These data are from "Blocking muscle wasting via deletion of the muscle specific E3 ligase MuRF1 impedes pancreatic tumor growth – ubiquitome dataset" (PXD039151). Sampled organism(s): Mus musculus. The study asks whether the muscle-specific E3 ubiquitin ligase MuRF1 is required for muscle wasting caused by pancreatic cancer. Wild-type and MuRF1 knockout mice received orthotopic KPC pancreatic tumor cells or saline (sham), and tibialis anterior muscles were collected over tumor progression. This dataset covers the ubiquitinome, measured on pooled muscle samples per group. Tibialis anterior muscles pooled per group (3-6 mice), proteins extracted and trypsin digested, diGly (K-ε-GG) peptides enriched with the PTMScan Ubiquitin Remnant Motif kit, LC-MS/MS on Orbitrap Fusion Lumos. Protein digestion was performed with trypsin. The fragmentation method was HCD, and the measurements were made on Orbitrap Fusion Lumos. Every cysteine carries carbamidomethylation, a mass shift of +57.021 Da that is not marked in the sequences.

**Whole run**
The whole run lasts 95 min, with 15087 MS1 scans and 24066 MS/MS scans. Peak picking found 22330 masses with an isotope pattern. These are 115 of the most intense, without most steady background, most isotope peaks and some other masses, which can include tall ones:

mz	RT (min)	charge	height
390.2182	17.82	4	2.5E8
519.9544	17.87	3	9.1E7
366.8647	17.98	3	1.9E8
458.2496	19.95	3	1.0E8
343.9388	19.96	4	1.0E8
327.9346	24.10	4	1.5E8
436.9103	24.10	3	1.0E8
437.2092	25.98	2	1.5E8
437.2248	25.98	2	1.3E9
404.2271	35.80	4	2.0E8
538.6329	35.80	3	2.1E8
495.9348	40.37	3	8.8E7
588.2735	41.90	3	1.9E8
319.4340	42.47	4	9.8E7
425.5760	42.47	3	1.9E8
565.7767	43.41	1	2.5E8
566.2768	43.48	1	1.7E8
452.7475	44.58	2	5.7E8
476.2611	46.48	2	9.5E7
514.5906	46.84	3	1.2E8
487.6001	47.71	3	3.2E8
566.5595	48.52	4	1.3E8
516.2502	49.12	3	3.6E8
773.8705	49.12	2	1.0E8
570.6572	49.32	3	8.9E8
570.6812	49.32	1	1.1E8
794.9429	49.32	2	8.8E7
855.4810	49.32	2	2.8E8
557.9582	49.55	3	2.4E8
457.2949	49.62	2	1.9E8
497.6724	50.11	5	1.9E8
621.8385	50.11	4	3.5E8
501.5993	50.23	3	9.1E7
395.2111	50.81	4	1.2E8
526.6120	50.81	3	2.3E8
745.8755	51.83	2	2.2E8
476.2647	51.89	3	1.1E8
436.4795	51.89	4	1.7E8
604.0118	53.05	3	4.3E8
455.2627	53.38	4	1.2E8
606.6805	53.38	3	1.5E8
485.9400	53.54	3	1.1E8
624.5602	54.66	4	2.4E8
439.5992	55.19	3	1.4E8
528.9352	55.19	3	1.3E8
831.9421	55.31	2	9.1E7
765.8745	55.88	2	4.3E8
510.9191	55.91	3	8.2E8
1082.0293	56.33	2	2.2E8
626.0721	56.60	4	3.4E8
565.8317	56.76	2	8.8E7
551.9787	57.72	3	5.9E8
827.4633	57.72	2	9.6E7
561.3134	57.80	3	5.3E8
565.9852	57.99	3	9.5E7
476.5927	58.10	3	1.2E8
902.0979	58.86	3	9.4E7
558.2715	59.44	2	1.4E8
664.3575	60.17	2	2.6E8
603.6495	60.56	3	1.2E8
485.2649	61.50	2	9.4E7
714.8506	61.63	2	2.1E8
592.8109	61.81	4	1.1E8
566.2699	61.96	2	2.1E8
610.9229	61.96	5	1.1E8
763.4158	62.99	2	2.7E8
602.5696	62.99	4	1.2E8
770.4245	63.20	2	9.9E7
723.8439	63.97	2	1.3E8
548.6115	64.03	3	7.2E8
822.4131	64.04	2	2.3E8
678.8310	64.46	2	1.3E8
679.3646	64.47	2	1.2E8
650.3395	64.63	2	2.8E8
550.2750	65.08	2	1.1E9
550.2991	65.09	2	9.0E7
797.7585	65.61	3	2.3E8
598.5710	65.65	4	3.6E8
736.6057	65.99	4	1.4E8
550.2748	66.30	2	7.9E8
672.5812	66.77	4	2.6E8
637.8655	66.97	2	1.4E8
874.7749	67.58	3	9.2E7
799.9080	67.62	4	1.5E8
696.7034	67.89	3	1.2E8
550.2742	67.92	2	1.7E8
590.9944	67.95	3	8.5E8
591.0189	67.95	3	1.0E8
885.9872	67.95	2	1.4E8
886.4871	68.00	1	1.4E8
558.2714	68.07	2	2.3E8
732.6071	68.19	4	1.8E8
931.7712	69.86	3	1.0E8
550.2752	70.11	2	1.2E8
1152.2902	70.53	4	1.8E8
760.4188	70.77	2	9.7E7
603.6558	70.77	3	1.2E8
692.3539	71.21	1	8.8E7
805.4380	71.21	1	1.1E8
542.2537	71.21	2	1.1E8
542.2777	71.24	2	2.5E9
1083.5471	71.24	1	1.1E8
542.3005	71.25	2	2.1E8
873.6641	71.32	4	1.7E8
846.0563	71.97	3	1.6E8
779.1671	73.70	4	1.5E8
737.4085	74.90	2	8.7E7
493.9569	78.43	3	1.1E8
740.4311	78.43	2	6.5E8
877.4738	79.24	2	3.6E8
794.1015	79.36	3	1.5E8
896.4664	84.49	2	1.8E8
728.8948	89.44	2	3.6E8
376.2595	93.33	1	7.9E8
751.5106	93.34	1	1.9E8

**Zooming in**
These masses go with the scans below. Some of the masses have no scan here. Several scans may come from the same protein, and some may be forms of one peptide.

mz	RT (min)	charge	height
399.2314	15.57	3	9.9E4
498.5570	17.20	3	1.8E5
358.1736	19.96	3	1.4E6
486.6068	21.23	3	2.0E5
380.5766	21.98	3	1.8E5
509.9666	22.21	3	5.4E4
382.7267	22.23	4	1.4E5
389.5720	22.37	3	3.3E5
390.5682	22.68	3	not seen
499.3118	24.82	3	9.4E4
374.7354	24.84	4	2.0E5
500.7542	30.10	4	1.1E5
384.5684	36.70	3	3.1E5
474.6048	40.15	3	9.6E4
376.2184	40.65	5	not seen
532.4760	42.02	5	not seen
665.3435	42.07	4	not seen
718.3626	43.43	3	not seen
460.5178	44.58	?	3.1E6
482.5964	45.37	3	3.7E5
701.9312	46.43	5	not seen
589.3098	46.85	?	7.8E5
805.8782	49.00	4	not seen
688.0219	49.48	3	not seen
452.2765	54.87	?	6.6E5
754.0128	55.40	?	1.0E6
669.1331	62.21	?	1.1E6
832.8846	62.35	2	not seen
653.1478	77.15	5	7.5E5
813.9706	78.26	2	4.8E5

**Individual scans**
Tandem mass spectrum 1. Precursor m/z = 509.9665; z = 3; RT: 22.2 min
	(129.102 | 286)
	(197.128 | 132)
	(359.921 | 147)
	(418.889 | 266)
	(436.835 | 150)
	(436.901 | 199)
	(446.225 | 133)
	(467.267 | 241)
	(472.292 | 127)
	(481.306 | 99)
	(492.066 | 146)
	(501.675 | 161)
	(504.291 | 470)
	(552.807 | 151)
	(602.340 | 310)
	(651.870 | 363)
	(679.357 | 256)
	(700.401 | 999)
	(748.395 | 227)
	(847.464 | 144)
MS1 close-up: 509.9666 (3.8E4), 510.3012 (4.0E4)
Ions assigned:
748.395: y5
847.464: y6
552.807: y8(2+)
602.340: y9(2+)
651.870: y10(2+)
700.401: y11(2+)
467.267: y11(3+)
504.291: prec-17(3+)
197.128: internal PV
Candidate peptides:
1. KPVVEKVEK[GG]TTR (prob. 99%)
From: Titin (Ttn, A2ASS6)

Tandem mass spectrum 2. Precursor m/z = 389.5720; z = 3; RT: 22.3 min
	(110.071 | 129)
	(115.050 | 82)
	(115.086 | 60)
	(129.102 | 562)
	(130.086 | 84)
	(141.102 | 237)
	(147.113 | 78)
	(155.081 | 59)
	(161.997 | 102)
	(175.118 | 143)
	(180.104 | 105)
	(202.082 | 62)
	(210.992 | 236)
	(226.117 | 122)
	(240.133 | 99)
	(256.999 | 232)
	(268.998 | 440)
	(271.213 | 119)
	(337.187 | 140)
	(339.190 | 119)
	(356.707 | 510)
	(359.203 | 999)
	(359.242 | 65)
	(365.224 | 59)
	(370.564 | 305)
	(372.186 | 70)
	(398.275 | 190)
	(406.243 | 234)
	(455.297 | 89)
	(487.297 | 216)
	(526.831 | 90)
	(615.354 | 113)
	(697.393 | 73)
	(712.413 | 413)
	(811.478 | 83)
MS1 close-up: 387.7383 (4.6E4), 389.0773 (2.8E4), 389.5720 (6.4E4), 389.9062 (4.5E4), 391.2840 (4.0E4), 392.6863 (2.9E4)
Ions assigned:
175.118: y1
359.203: y3
180.104: y3(2+)
487.297: y4
615.354: y5
712.413: y6
356.707: y6(2+)
811.478: y7
406.243: y7(2+)
455.297: b3
226.117: internal PQ
Candidate peptides:
1. K[GG]IVPQKPSR (prob. 99%)
From: Titin (Ttn, A2ASS6)

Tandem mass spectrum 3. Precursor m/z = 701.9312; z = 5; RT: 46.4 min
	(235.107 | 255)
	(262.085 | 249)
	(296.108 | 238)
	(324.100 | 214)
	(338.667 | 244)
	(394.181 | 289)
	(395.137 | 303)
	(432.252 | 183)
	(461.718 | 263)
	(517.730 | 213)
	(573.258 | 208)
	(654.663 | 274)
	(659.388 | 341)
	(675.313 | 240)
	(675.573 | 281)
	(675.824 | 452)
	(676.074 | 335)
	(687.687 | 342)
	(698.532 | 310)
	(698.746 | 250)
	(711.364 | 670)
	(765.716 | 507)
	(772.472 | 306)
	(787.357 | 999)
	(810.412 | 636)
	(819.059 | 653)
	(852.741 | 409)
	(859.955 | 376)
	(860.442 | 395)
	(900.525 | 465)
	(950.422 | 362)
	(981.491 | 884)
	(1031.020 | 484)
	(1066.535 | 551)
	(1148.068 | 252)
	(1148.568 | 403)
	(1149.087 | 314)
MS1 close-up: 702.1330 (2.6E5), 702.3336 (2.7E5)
Ions assigned:
432.252: y3
659.388: y5
772.472: y6
900.525: y7
810.412: y14(2+)
859.955: y15(2+)
981.491: y17(2+)
654.663: y17(3+)
1031.020: y18(2+)
687.687: y18(3+)
1066.535: y19(2+)
711.364: y19(3+)
1148.068: y20(2+)
765.716: y20(3+)
819.059: y21(3+)
852.741: y22(3+)
787.357: b8
394.181: b8(2+)
950.422: b9
517.730: b10-17(2+)
698.532: prec-17(5+)
235.107: internal YA
262.085: internal TC
296.108: internal CY-28
324.100: internal CY
395.137: internal CYA
1148.568: y20(2+) iso1
Candidate peptides:
1. VDKGDSGQYTCYAVNEVGKDSCTAQLNIKER (prob. 90%)
From: Titin (Ttn, A2ASS6)

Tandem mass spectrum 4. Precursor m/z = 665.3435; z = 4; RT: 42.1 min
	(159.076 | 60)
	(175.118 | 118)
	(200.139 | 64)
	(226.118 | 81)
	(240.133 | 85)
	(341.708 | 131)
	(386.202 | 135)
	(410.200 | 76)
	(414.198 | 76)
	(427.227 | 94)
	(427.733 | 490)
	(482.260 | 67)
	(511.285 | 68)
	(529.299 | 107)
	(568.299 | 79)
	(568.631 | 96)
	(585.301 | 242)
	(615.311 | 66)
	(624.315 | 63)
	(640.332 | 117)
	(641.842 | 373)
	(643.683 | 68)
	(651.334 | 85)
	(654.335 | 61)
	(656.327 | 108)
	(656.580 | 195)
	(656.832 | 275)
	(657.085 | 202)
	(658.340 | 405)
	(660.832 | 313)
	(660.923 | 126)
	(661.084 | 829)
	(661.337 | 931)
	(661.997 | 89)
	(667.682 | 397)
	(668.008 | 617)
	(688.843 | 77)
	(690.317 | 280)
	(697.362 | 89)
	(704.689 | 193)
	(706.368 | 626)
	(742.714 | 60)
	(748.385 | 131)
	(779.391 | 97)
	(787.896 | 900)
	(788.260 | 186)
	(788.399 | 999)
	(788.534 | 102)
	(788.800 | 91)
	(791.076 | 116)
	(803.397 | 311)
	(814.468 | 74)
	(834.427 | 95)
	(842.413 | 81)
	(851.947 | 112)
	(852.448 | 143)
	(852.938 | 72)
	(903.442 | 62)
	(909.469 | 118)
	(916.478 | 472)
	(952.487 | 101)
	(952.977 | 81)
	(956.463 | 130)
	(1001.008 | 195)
Ions assigned:
175.118: y1
341.708: y5(2+)
427.733: y7(2+)
585.301: y10(2+)
641.842: y11(2+)
706.368: y12(2+)
787.896: y13(2+)
851.947: y14(2+)
568.299: y14(3+)
952.487: y16(2+)
1001.008: y17(2+)
667.682: y17(3+)
748.385: y19(3+)
791.076: y20(3+)
159.076: b2
529.299: b5
658.340: b6
842.413: b8
956.463: b9
624.315: b11(2+)
688.843: b12(2+)
697.362: y12-18(2+)
779.391: y13-17(2+)
511.285: b5-18
640.332: b6-18
615.311: b11-18(2+)
660.832: prec-18(4+)
661.084: prec-17(4+)
427.227: internal PSNK
568.631: y14(3+) iso1
661.337: prec-17(4+) iso1
788.399: y13(2+) iso1
852.448: y14(2+) iso1
Candidate peptides:
1. GTEKLEPSNKYEISIDGDRHTLR (prob. 99%)
From: Titin (Ttn, A2ASS6)

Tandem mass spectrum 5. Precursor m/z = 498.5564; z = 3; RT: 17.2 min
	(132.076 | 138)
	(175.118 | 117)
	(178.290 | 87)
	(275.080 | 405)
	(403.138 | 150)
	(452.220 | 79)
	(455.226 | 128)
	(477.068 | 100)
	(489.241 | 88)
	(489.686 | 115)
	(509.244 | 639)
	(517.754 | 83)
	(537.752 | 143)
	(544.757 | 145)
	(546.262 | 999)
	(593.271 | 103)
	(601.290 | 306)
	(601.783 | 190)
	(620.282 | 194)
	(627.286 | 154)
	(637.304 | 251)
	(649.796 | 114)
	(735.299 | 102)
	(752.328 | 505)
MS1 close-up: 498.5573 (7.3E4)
Ions assigned:
175.118: y1
452.220: y3
509.244: y4
637.304: y5
752.328: y6
546.262: y8(2+)
275.080: b2
403.138: b3
620.282: y5-17
735.299: y6-17
537.752: y8-17(2+)
601.290: y9-18(2+)
601.783: y9-17(2+)
455.226: internal PK[GG]D
Candidate peptides:
1. NCQPK[GG]DQGNYR (prob. 99%)
From: Titin (Ttn, A2ASS6)

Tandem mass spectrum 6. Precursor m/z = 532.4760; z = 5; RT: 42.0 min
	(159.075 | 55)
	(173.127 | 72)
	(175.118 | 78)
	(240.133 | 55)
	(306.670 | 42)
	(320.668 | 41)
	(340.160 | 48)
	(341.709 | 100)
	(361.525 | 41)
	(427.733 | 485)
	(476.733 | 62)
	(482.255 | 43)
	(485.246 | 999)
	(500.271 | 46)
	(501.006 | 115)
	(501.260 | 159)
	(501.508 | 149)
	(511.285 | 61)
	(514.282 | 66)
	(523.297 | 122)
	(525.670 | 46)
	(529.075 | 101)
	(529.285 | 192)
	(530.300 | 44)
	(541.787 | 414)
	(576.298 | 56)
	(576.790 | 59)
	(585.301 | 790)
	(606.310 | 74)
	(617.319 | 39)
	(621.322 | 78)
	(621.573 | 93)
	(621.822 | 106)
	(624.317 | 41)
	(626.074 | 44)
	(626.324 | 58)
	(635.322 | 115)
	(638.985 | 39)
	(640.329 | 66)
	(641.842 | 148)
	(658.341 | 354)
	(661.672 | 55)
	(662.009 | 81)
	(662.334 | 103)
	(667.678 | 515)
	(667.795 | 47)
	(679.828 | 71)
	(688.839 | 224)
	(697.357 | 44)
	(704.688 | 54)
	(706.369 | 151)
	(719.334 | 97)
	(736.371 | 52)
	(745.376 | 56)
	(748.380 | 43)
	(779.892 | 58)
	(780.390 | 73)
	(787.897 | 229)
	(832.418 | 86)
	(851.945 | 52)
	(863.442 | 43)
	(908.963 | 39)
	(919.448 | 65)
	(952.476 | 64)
Same neutral mass as scan 4, in a different charge state and at about the same time. Shared peaks include that scan's y10(2+), y11(2+), y12(2+), y13(2+), y14(2+), y16(2+), y17(3+) and y19(3+).
Ions assigned:
175.118: y1
341.709: y5(2+)
427.733: y7(2+)
485.246: y8(2+)
541.787: y9(2+)
361.525: y9(3+)
585.301: y10(2+)
641.842: y11(2+)
706.369: y12(2+)
787.897: y13(2+)
851.945: y14(2+)
908.963: y15(2+)
606.310: y15(3+)
952.476: y16(2+)
635.322: y16(3+)
667.678: y17(3+)
748.380: y19(3+)
159.075: b2
658.341: b6
624.317: b11(2+)
688.839: b12(2+)
745.376: b13(2+)
621.322: b17(3+)
476.733: y8-17(2+)
576.298: y10-18(2+)
576.790: y10-17(2+)
697.357: y12-18(2+)
511.285: b5-18
640.329: b6-18
320.668: b6-18(2+)
679.828: b12-18(2+)
736.371: b13-18(2+)
779.892: b14-18(2+)
780.390: b14-17(2+)
529.075: prec-17(5+)
500.271: internal EKLE
719.334: internal PSNKYE
Candidate peptides:
1. GTEKLEPSNKYEISIDGDRHTLR (prob. 99%)
From: Titin (Ttn, A2ASS6)

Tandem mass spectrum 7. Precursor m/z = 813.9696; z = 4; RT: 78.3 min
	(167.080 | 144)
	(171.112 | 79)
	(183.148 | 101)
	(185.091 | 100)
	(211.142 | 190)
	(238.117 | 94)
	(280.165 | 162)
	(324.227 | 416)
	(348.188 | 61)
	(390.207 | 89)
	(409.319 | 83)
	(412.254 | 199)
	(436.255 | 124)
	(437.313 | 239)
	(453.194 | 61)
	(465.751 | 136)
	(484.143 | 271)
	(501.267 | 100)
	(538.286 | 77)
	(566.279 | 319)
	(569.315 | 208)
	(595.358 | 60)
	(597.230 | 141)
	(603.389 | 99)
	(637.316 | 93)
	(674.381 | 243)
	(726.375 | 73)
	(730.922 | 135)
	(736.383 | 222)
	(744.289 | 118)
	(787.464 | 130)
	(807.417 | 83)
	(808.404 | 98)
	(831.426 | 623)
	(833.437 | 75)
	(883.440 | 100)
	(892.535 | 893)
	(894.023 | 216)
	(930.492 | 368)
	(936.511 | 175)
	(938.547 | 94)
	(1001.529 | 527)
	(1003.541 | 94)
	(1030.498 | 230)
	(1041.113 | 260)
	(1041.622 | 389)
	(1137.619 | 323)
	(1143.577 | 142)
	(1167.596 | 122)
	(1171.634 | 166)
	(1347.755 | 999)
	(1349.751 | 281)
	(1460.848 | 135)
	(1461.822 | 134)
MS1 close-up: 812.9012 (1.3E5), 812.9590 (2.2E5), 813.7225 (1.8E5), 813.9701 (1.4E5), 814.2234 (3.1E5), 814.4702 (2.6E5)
Ions assigned:
412.254: y4
1137.619: y9
569.315: y9(2+)
1347.755: y11
674.381: y11(2+)
1460.848: y12
730.922: y12(2+)
787.464: y13(2+)
892.535: y15(2+)
595.358: y15(3+)
1041.113: y18(2+)
171.112: b2
736.383: b7
833.437: b8
930.492: b9
1001.529: b10
1171.634: b12
167.080: internal PS-18
183.148: internal IP-28
185.091: internal PS
211.142: internal IP
324.227: internal IPL
436.255: internal PPAVA
437.313: internal IPLL
453.194: internal PPEE
566.279: internal PPEEI
726.375: internal PEEK[GG]K
1041.622: y18(2+) iso1
Candidate peptides:
1. AVPPEEIPPAVAPSIPLLLPLPEEK[GG]KPPAK selected as M+1 (prob. 55%)
2. AVPPEEIPPAVAPSIPLLLPLPEEKK[GG]PPAK selected as M+1 (prob. 35%)
From: Titin (Ttn, A2ASS6)

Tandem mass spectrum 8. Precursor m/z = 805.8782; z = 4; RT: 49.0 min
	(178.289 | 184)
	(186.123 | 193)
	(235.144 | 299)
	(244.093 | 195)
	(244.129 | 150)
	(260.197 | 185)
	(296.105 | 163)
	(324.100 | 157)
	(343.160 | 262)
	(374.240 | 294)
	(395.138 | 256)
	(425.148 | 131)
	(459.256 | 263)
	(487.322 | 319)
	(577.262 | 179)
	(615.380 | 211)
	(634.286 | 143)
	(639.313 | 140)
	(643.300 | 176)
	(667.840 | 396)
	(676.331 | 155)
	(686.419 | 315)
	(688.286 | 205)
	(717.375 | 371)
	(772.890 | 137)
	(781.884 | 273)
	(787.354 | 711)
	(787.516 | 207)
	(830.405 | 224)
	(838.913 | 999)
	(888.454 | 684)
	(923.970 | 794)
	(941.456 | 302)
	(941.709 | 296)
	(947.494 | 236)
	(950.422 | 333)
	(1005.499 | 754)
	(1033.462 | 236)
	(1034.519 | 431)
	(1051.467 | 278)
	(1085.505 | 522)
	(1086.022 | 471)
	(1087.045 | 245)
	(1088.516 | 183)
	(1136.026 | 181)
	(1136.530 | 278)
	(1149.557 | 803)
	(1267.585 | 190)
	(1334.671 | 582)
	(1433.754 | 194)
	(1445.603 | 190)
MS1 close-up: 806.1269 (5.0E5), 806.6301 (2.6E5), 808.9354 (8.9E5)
Against scan 3, the neutral mass is about 285.14 Da lighter. Shared peaks include scan 3's b8 and b9. Moved by the same mass, divided by the ion's charge: scan 3's y7 to 615.380 (y5 here), y14(2+) to 667.840 (y12(2+) here), y15(2+) to 717.375 (y13(2+) here), y17(2+) to 838.913 (y15(2+) here), y18(2+) to 888.454 (y16(2+) here).
Ions assigned:
260.197: y2
374.240: y3
487.322: y4
615.380: y5
686.419: y6
947.494: y8
1034.519: y9
1149.557: y10
1334.671: y12
667.840: y12(2+)
1433.754: y13
717.375: y13(2+)
781.884: y14(2+)
838.913: y15(2+)
888.454: y16(2+)
923.970: y17(2+)
1005.499: y18(2+)
1085.505: y19(2+)
1136.026: y20(2+)
787.354: b8
950.422: b9
1051.467: b10
1445.603: b13
772.890: y14-18(2+)
830.405: y15-17(2+)
1033.462: b10-18
186.123: internal KG
244.093: internal NE
244.129: internal DK
296.105: internal CY-28
324.100: internal CY
343.160: internal VNE
395.138: internal CYA
425.148: internal YTC
1136.530: y20(2+) iso1
Candidate peptides:
1. VDKGDSGQYTCYAVNEVGKDSCTAQLNIK (prob. 99%)
From: Titin (Ttn, A2ASS6)

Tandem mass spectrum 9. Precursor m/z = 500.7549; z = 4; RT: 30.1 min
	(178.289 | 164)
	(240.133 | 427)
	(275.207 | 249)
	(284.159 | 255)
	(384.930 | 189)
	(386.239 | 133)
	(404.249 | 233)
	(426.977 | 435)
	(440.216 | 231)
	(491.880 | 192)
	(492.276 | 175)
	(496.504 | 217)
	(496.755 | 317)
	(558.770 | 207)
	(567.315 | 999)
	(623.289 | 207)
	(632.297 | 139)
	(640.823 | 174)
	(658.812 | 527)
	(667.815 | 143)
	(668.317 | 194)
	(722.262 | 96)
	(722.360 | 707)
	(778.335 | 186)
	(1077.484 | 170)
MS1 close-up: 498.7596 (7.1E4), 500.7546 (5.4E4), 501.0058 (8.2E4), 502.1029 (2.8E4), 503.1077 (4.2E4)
Ions assigned:
275.207: y2
404.249: y3
567.315: y4
284.159: y4(2+)
640.823: y10(2+)
722.360: y11(2+)
632.297: b10(2+)
667.815: b11(2+)
386.239: y3-18
240.133: b2-18
440.216: b4-18
558.770: b9-18(2+)
623.289: b10-18(2+)
658.812: b11-18(2+)
496.504: prec-17(4+)
496.755: prec-17(4+) iso1
668.317: b11(2+) iso1
Candidate peptides:
1. EKEAVYEREEAVYEKK (prob. 90%)
From: Titin (Ttn, A2ASS6)

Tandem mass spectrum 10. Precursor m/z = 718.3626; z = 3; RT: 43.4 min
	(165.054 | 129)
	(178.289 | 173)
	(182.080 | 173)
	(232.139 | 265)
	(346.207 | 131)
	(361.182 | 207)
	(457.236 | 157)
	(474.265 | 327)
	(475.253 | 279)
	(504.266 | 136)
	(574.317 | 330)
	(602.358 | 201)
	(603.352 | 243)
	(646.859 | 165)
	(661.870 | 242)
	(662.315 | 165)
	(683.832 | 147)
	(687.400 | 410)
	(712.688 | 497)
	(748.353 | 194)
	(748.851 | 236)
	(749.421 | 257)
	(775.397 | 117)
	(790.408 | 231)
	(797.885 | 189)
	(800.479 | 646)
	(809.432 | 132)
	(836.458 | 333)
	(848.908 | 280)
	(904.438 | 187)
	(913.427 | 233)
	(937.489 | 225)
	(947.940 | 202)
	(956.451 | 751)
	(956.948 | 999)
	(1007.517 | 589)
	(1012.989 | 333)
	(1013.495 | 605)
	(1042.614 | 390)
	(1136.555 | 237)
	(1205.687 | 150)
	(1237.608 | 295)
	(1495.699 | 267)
Ions assigned:
232.139: y2
361.182: y3
474.265: y4
602.358: y5
749.421: y6
836.458: y7
1007.517: y9
504.266: y9(2+)
1136.555: y10
1237.608: y11
683.832: y12(2+)
1495.699: y13
748.353: y13(2+)
797.885: y14(2+)
956.451: y17(2+)
1012.989: y18(2+)
457.236: y4-17
947.940: y17-17(2+)
712.688: prec-17(3+)
748.851: y13(2+) iso1
956.948: y17(2+) iso1
1013.495: y18(2+) iso1
Candidate peptides:
1. KLSETVEETEGNSFKLEGR (prob. 99%)
From: Titin (Ttn, A2ASS6)

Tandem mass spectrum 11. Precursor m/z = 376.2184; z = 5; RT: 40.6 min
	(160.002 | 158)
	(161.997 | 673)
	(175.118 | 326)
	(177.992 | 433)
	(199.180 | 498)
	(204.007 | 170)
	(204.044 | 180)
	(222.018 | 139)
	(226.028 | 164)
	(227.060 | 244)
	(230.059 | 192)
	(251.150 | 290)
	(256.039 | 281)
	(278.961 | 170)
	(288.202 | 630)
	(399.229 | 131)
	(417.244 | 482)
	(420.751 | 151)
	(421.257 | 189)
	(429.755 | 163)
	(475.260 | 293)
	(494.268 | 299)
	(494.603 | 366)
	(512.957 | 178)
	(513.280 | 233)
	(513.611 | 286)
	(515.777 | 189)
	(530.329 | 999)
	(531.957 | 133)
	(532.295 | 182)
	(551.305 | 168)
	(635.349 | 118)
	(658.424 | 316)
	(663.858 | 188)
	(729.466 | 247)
Ions assigned:
175.118: y1
288.202: y2
417.244: y3
530.329: y4
658.424: y5
729.466: y6
429.755: y7(2+)
515.777: y9(2+)
420.751: y7-18(2+)
199.180: a2
251.150: internal IH
Candidate peptides:
1. ILIHQK[GG]GDEAKLEIR (prob. 99%)
From: Titin (Ttn, A2ASS6)

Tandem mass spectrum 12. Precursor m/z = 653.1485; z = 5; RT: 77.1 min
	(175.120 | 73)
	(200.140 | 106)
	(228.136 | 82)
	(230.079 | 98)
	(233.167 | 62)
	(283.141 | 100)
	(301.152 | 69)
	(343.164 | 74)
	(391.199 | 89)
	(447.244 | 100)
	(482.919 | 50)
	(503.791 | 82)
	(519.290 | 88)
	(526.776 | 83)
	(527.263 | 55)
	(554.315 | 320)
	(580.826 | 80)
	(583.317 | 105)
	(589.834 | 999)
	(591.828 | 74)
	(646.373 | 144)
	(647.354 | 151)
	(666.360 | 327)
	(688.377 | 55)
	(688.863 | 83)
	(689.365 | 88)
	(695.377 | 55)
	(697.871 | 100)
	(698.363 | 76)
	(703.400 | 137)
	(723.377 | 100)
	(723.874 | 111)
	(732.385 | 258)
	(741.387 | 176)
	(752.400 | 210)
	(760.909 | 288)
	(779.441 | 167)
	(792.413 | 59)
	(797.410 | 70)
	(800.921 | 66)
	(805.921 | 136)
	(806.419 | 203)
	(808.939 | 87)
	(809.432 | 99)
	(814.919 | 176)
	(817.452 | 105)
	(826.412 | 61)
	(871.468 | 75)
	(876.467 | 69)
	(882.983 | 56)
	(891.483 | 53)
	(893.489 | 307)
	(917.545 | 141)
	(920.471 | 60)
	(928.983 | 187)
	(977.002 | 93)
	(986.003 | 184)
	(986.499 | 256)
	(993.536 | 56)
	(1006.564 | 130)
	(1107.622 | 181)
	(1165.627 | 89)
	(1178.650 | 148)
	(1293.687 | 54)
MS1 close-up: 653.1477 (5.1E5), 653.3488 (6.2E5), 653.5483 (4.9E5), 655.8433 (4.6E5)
Ions assigned:
175.120: y1
391.199: y3
519.290: y4
666.360: y5
779.441: y6
893.489: y7
447.244: y7(2+)
1006.564: y8
503.791: y8(2+)
1107.622: y9
554.315: y9(2+)
1178.650: y10
589.834: y10(2+)
646.373: y11(2+)
703.400: y12(2+)
760.909: y13(2+)
817.452: y14(2+)
301.152: b3
526.776: b10(2+)
1165.627: b11
583.317: b11(2+)
1293.687: b12
647.354: b12(2+)
697.871: b13(2+)
741.387: b14(2+)
814.919: b15(2+)
871.468: b16(2+)
928.983: b17(2+)
986.003: b18(2+)
876.467: y7-17
580.826: y10-18(2+)
752.400: y13-17(2+)
808.939: y14-17(2+)
283.141: b3-18
688.863: b13-18(2+)
689.365: b13-17(2+)
732.385: b14-18(2+)
805.921: b15-18(2+)
977.002: b18-18(2+)
200.140: internal NI-28
228.136: internal NI
230.079: internal DN
343.164: internal LDN
806.419: b15-18(2+) iso1
986.499: b18(2+) iso1
Candidate peptides:
1. DGKPLKDSPNIQTSFLDNIATLNIFKTDR (prob. 99%)
From: Titin (Ttn, A2ASS6)

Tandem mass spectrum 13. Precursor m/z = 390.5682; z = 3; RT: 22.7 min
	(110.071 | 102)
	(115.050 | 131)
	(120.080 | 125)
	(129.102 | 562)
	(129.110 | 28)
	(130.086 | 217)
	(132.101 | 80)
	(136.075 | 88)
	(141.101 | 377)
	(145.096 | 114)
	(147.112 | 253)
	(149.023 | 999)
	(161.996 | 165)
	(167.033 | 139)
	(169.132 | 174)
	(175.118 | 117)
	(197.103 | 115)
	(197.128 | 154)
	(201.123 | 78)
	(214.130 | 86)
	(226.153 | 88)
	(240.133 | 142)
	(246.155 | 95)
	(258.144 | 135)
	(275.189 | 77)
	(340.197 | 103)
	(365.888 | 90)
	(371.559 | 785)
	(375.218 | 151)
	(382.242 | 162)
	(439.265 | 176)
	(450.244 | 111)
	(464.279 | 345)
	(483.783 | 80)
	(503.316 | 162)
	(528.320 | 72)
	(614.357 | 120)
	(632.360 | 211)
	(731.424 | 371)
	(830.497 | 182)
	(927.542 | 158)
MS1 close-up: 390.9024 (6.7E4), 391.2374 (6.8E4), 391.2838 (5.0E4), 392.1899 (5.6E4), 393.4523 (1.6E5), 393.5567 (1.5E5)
Ions assigned:
147.112: y1
375.218: y3
503.316: y4
632.360: y5
731.424: y6
830.497: y7
927.542: y8
464.279: y8(2+)
340.197: b2
439.265: b3
129.102: y1-18
130.086: y1-17
258.144: y2-18
614.357: y5-18
Candidate peptides:
1. K[GG]PVVEKVEK (prob. 99%)
From: Titin (Ttn, A2ASS6)

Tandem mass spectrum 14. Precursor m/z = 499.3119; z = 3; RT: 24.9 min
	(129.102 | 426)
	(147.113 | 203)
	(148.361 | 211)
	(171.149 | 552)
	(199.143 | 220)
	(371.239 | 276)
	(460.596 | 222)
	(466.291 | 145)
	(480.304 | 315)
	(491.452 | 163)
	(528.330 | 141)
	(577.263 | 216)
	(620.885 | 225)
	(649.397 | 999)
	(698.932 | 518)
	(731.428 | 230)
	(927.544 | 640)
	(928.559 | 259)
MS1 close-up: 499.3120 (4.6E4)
Relative to scan 13, this peptide measures about 326.23 Da heavier. Recurring here: scan 13's y1, y6 and y8.
Ions assigned:
147.113: y1
731.428: y6
927.544: y8
528.330: y9(2+)
649.397: y10(2+)
698.932: y11(2+)
466.291: y11(3+)
199.143: b2
129.102: y1-18
171.149: a2
371.239: internal K[GG]K
Candidate peptides:
1. VVK[GG]KPVVEKVEK (prob. 90%)
2. VVKK[GG]PVVEKVEK (prob. 10%)
From: Titin (Ttn, A2ASS6)

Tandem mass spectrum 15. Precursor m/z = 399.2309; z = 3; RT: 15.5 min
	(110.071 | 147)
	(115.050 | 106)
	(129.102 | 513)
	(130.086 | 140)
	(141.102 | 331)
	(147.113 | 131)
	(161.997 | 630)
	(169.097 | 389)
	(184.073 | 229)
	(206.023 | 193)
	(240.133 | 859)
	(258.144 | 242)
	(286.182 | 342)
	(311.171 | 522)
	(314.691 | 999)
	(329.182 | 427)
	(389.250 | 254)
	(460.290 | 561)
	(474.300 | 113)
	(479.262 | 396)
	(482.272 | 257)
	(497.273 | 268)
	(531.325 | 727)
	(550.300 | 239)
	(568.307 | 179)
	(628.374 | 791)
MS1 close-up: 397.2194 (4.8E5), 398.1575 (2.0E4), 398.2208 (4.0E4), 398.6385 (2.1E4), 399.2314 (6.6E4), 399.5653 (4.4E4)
Ions assigned:
147.113: y1
389.250: y2
460.290: y3
531.325: y4
628.374: y5
314.691: y5(2+)
258.144: b2
497.273: b5
568.307: b6
129.102: y1-18
130.086: y1-17
240.133: b2-18
169.097: b3-18(2+)
479.262: b5-18
550.300: b6-18
311.171: internal PAAA
482.272: internal PAAK[GG]
Candidate peptides:
1. EKPAAAPAAK[GG]K (prob. 95%)
From: Titin (Ttn, A2ASS6)

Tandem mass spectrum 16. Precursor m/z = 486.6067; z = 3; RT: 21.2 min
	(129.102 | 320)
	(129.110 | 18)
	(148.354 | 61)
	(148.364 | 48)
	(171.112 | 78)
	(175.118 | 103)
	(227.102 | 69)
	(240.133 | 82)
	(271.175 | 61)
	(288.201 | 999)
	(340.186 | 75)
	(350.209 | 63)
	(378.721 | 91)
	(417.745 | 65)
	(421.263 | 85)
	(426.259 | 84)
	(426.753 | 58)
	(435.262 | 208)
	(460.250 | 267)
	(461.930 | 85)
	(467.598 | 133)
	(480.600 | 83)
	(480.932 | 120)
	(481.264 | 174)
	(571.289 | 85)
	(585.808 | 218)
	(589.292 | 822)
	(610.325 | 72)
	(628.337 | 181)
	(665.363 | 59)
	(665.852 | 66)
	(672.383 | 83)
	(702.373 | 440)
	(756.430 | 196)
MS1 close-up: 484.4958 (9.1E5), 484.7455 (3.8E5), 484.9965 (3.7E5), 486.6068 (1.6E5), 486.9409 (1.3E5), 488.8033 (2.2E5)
Ions assigned:
175.118: y1
288.201: y2
460.250: y4
589.292: y5
702.373: y6
665.363: y10(2+)
628.337: b4
756.430: b5
378.721: b5(2+)
435.262: b6(2+)
585.808: b9(2+)
271.175: y2-17
610.325: b4-18
426.259: b6-18(2+)
426.753: b6-17(2+)
480.600: prec-18(3+)
480.932: prec-17(3+)
481.264: prec-17(3+) iso1
Candidate peptides:
1. KK[GG]QEKIEGDLR (prob. 85%)
2. KKQEK[GG]IEGDLR (prob. 10%)
From: Titin (Ttn, A2ASS6)

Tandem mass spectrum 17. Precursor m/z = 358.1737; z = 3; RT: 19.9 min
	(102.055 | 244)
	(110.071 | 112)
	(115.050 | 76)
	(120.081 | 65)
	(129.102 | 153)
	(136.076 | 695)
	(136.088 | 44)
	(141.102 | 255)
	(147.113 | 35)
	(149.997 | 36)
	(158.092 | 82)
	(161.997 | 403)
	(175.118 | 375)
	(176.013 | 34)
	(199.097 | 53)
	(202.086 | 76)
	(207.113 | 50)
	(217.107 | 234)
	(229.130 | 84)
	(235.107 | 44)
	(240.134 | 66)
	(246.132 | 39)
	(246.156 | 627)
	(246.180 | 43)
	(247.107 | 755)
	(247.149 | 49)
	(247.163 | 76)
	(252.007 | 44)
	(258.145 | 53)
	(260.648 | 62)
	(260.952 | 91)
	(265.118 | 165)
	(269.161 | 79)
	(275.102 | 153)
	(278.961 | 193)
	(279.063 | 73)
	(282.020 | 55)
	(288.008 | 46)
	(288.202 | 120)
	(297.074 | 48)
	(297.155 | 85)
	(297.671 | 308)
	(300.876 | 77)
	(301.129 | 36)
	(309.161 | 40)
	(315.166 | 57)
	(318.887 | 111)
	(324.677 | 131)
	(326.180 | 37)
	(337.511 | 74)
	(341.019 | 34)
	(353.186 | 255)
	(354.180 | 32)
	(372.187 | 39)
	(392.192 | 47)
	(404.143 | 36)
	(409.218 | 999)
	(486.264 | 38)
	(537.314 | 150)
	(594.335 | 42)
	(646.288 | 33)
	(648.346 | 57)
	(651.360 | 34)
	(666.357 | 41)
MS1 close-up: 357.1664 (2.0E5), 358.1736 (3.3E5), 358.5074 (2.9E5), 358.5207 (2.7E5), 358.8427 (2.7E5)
Ions assigned:
175.118: y1
246.156: y2
409.218: y3
651.360: y4
326.180: y4(2+)
158.092: y1-17
229.130: y2-17
392.192: y3-17
275.102: b2-18
404.143: b3-18
646.288: b4-18
102.055: a1
265.118: a2
207.113: internal YA-28
235.107: internal YA
372.187: internal EK[GG]
136.076: Imm-Y
Candidate peptides:
1. EYEK[GG]YAR (prob. 99%)
From: Titin (Ttn, A2ASS6)

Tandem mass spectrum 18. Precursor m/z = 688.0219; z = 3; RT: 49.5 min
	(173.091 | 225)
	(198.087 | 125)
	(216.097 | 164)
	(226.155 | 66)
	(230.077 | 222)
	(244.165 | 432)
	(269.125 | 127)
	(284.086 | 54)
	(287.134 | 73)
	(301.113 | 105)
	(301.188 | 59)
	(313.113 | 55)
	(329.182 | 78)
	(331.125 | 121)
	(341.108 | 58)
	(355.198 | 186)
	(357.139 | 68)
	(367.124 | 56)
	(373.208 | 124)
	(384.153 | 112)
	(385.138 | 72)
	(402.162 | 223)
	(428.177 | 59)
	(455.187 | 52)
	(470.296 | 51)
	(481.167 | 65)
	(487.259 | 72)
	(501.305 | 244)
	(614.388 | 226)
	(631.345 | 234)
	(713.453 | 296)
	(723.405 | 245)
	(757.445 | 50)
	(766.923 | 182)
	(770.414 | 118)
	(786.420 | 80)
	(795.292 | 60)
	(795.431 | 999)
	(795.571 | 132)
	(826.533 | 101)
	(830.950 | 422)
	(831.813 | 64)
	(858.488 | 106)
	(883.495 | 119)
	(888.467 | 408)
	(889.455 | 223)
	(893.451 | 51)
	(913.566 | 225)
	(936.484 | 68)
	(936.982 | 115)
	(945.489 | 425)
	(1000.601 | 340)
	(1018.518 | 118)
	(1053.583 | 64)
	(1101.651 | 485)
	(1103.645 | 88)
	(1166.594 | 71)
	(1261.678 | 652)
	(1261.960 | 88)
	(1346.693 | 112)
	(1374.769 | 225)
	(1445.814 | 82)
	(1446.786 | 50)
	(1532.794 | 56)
Ions assigned:
244.165: y2
373.208: y3
501.305: y4
614.388: y5
713.453: y6
826.533: y7
913.566: y8
1000.601: y9
1101.651: y10
1261.678: y11
631.345: y11(2+)
1374.769: y12
1445.814: y13
723.405: y13(2+)
766.923: y14(2+)
795.431: y15(2+)
830.950: y16(2+)
888.467: y17(2+)
945.489: y18(2+)
173.091: b2
287.134: b3
402.162: b4
226.155: y2-18
355.198: y3-18
786.420: y15-18(2+)
936.484: y18-18(2+)
936.982: y18-17(2+)
269.125: b3-18
384.153: b4-18
385.138: b4-17
455.187: b5-18
198.087: internal TN-18
216.097: internal TN
230.077: internal ND
301.113: internal NDA
313.113: internal TND-18
329.182: internal GSAL
331.125: internal TND
470.296: internal VIKE
Candidate peptides:
1. ATNDAGSALCTSSIVIKEPK (prob. 99%)
From: Titin (Ttn, A2ASS6)

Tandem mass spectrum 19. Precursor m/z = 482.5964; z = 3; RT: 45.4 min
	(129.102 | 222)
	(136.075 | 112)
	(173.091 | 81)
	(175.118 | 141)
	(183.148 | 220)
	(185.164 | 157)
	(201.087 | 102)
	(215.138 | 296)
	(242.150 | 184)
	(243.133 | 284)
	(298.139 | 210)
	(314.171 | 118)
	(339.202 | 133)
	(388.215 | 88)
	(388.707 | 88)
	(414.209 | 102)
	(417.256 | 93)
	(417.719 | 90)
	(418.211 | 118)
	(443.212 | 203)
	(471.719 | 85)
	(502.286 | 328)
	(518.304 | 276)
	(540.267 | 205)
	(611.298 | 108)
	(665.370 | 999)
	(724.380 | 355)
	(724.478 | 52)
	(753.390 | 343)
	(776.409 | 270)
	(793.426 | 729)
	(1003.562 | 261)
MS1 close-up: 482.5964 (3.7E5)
Ions assigned:
175.118: y1
417.256: y2
518.304: y3
665.370: y4
793.426: y5
1003.562: y7
502.286: y7(2+)
243.133: b2
314.171: b3
443.212: b4
540.267: b5
776.409: y5-17
388.215: y5-18(2+)
388.707: y5-17(2+)
215.138: a2
173.091: internal EA-28
201.087: internal EA
242.150: internal IQ
298.139: internal AEP
339.202: internal PIQ
Candidate peptides:
1. IEAEPIQFTK[GG]R (prob. 99%)
From: Titin (Ttn, A2ASS6)

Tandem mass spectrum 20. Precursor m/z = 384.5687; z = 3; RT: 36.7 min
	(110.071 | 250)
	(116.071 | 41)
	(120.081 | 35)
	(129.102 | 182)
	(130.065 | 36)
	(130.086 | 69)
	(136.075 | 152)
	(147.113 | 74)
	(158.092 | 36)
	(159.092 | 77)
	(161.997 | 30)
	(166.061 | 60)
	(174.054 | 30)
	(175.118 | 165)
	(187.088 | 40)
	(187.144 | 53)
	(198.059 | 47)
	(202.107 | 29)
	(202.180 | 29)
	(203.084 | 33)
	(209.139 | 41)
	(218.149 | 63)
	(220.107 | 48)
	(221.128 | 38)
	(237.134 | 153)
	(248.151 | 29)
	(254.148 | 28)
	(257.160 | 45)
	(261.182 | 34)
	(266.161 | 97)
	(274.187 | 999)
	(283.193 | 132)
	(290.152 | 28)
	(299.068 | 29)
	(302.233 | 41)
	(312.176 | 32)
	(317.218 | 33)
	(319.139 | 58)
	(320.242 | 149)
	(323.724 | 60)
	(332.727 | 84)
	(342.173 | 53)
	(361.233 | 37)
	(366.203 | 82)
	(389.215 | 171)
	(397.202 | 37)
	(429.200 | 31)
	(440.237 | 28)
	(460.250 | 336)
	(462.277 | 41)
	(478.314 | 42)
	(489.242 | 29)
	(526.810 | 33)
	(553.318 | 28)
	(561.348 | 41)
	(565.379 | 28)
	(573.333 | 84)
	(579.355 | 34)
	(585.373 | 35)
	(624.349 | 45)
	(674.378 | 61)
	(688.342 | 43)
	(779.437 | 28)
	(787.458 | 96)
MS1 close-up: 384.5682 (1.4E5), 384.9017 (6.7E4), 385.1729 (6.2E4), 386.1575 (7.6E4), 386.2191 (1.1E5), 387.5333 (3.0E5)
Ions assigned:
175.118: y1
274.187: y2
389.215: y3
460.250: y4
573.333: y5
674.378: y6
787.458: y7
526.810: y9(2+)
237.134: b2
478.314: b4
579.355: b5
158.092: y1-17
257.160: y2-17
561.348: b5-18
209.139: a2
266.161: internal HK
110.071: Imm-H
Candidate peptides:
1. VHKLTIADVR (prob. 99%)
From: Titin (Ttn, A2ASS6)

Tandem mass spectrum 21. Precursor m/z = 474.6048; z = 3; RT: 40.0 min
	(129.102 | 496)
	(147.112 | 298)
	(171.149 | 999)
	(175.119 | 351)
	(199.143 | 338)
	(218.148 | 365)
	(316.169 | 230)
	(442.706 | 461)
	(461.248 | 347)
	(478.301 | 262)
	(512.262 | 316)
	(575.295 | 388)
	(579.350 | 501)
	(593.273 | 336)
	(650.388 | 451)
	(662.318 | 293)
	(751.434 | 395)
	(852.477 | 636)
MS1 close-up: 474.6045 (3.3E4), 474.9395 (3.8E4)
Ions assigned:
147.112: y1
218.148: y2
478.301: y4
579.350: y5
650.388: y6
751.434: y7
852.477: y8
199.143: b2
129.102: y1-18
171.149: a2
Candidate peptides:
1. VVEK[GG]TTATFIAK (prob. 99%)
From: Titin (Ttn, A2ASS6)

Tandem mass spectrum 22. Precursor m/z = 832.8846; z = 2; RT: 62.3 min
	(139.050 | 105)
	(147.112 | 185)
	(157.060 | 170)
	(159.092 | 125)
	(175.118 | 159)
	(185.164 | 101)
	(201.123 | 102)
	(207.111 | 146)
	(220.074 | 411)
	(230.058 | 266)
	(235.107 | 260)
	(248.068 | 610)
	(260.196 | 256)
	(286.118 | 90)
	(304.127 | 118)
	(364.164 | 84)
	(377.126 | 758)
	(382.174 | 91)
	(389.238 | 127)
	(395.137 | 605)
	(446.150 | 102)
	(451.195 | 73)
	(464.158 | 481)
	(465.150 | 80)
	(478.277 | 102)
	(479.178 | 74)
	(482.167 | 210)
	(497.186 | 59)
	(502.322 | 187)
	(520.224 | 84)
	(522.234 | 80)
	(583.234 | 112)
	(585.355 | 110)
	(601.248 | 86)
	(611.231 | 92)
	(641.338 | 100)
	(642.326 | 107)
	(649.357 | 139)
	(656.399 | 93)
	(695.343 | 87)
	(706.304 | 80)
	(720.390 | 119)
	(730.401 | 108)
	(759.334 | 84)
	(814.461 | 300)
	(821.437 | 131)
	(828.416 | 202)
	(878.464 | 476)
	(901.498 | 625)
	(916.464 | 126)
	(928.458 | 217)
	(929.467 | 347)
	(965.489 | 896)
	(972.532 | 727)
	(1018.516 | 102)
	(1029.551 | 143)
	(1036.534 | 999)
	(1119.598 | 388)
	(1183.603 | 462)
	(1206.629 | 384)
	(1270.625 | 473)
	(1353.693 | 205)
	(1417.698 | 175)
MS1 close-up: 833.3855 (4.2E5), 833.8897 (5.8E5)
Ions assigned:
147.112: y1
260.196: y2
389.238: y3
502.322: y4
649.357: y5
720.390: y6
821.437: y7
878.464: y8
965.489: y9
1036.534: y10
1183.603: y11
1270.625: y12
1417.698: y13
248.068: b2
395.137: b3
482.167: b4
585.355: y5-64
656.399: y6-64
814.461: y8-64
901.498: y9-64
972.532: y10-64
1018.516: y10-18
1119.598: y11-64
1206.629: y12-64
1353.693: y13-64
230.058: b2-18
377.126: b3-18
464.158: b4-18
611.231: b5-18
220.074: a2
207.111: internal SF-28
235.107: internal SF
364.164: internal FSF-18
382.174: internal FSF
Candidate peptides:
1. CSFSFASGTAM[Oxidation]LELK (prob. 99%)
From: Titin (Ttn, A2ASS6)

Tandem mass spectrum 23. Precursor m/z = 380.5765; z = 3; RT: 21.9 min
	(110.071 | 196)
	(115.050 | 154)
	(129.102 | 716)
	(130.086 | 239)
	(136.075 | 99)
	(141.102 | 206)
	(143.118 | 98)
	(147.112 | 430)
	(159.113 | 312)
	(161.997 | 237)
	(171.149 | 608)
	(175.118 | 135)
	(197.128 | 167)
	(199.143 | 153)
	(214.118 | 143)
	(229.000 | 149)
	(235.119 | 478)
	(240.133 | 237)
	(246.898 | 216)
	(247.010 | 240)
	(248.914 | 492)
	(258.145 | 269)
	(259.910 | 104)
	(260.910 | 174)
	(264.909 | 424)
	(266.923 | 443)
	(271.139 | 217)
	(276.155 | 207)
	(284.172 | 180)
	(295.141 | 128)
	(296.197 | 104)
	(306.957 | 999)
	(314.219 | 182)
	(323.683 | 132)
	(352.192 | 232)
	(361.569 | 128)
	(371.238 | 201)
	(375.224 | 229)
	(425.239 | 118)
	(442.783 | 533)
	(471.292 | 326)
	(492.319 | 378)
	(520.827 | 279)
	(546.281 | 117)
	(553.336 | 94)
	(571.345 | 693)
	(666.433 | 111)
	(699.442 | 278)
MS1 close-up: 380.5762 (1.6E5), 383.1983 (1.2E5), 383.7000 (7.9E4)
Relative to scan 14, this peptide measures about 356.21 Da lighter. Shared peaks include scan 14's b2 and y1. Shifted by that mass, divided by the ion's charge: scan 14's y6 to 375.224 (y3 here), y8 to 571.345 (y5 here), y10(2+) to 471.292 (y7(2+) here), y11(2+) to 520.827 (y8(2+) here).
Ions assigned:
147.112: y1
276.155: y2
375.224: y3
571.345: y5
699.442: y6
471.292: y7(2+)
520.827: y8(2+)
199.143: b2
666.433: b5
129.102: y1-18
130.086: y1-17
258.145: y2-18
553.336: y5-18
171.149: a2
296.197: internal PVV
425.239: internal PVVE
Candidate peptides:
1. VVK[GG]KPVVEK (prob. 95%)
2. VVKK[GG]PVVEK (prob. 5%)
From: Titin (Ttn, A2ASS6)

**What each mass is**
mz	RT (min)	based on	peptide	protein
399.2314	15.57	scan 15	EKPAAAPAAK[GG]K	Ttn
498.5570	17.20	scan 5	NCQPK[GG]DQGNYR	Ttn
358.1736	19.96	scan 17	EYEK[GG]YAR	Ttn
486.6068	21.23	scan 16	KK[GG]QEKIEGDLR (site uncertain)	Ttn
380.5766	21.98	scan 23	VVK[GG]KPVVEK (site uncertain)	Ttn
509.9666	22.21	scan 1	KPVVEKVEK[GG]TTR	Ttn
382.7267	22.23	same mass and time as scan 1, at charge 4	KPVVEKVEK[GG]TTR	Ttn
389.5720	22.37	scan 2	K[GG]IVPQKPSR	Ttn
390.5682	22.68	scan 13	K[GG]PVVEKVEK	Ttn
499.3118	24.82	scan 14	VVK[GG]KPVVEKVEK (site uncertain)	Ttn
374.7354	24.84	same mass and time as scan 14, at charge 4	VVK[GG]KPVVEKVEK (site uncertain)	Ttn
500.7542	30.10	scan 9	EKEAVYEREEAVYEKK	Ttn
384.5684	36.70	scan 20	VHKLTIADVR	Ttn
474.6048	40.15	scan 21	VVEK[GG]TTATFIAK	Ttn
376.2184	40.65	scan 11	ILIHQK[GG]GDEAKLEIR	Ttn
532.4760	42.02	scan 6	GTEKLEPSNKYEISIDGDRHTLR	Ttn
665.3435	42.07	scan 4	GTEKLEPSNKYEISIDGDRHTLR	Ttn
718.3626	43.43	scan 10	KLSETVEETEGNSFKLEGR	Ttn
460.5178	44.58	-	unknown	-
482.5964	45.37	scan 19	IEAEPIQFTK[GG]R	Ttn
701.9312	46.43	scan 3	VDKGDSGQYTCYAVNEVGKDSCTAQLNIKER	Ttn
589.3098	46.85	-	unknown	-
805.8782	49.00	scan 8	VDKGDSGQYTCYAVNEVGKDSCTAQLNIK	Ttn
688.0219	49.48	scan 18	ATNDAGSALCTSSIVIKEPK	Ttn
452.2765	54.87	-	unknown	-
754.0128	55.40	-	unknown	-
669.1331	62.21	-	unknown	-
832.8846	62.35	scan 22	CSFSFASGTAM[Oxidation]LELK	Ttn
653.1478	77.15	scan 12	DGKPLKDSPNIQTSFLDNIATLNIFKTDR	Ttn
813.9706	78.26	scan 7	AVPPEEIPPAVAPSIPLLLPLPEEK[GG]KPPAK selected as M+1 (site uncertain)	Ttn

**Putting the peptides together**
- Scans 1, 2, 3, 4, 5, 6, 7, 8, 9, 10, 11, 12, 13, 14, 15, 16, 17, 18, 19, 20, 21, 22 and 23: 22 peptides of Titin (Ttn, A2ASS6). These scans cover residues 8981-9009, 9103-9133, 9142-9160, 9212-9231, 9280-9294, 9325-9335, 9353-9364, 9389-9403, 9436-9446, 9478-9484, 9581-9603, 9606-9616, 9686-9695, 9717-9727, 9839-9868, 9939-9954, 10066-10080 and 10098-10106 of its 35213 residues.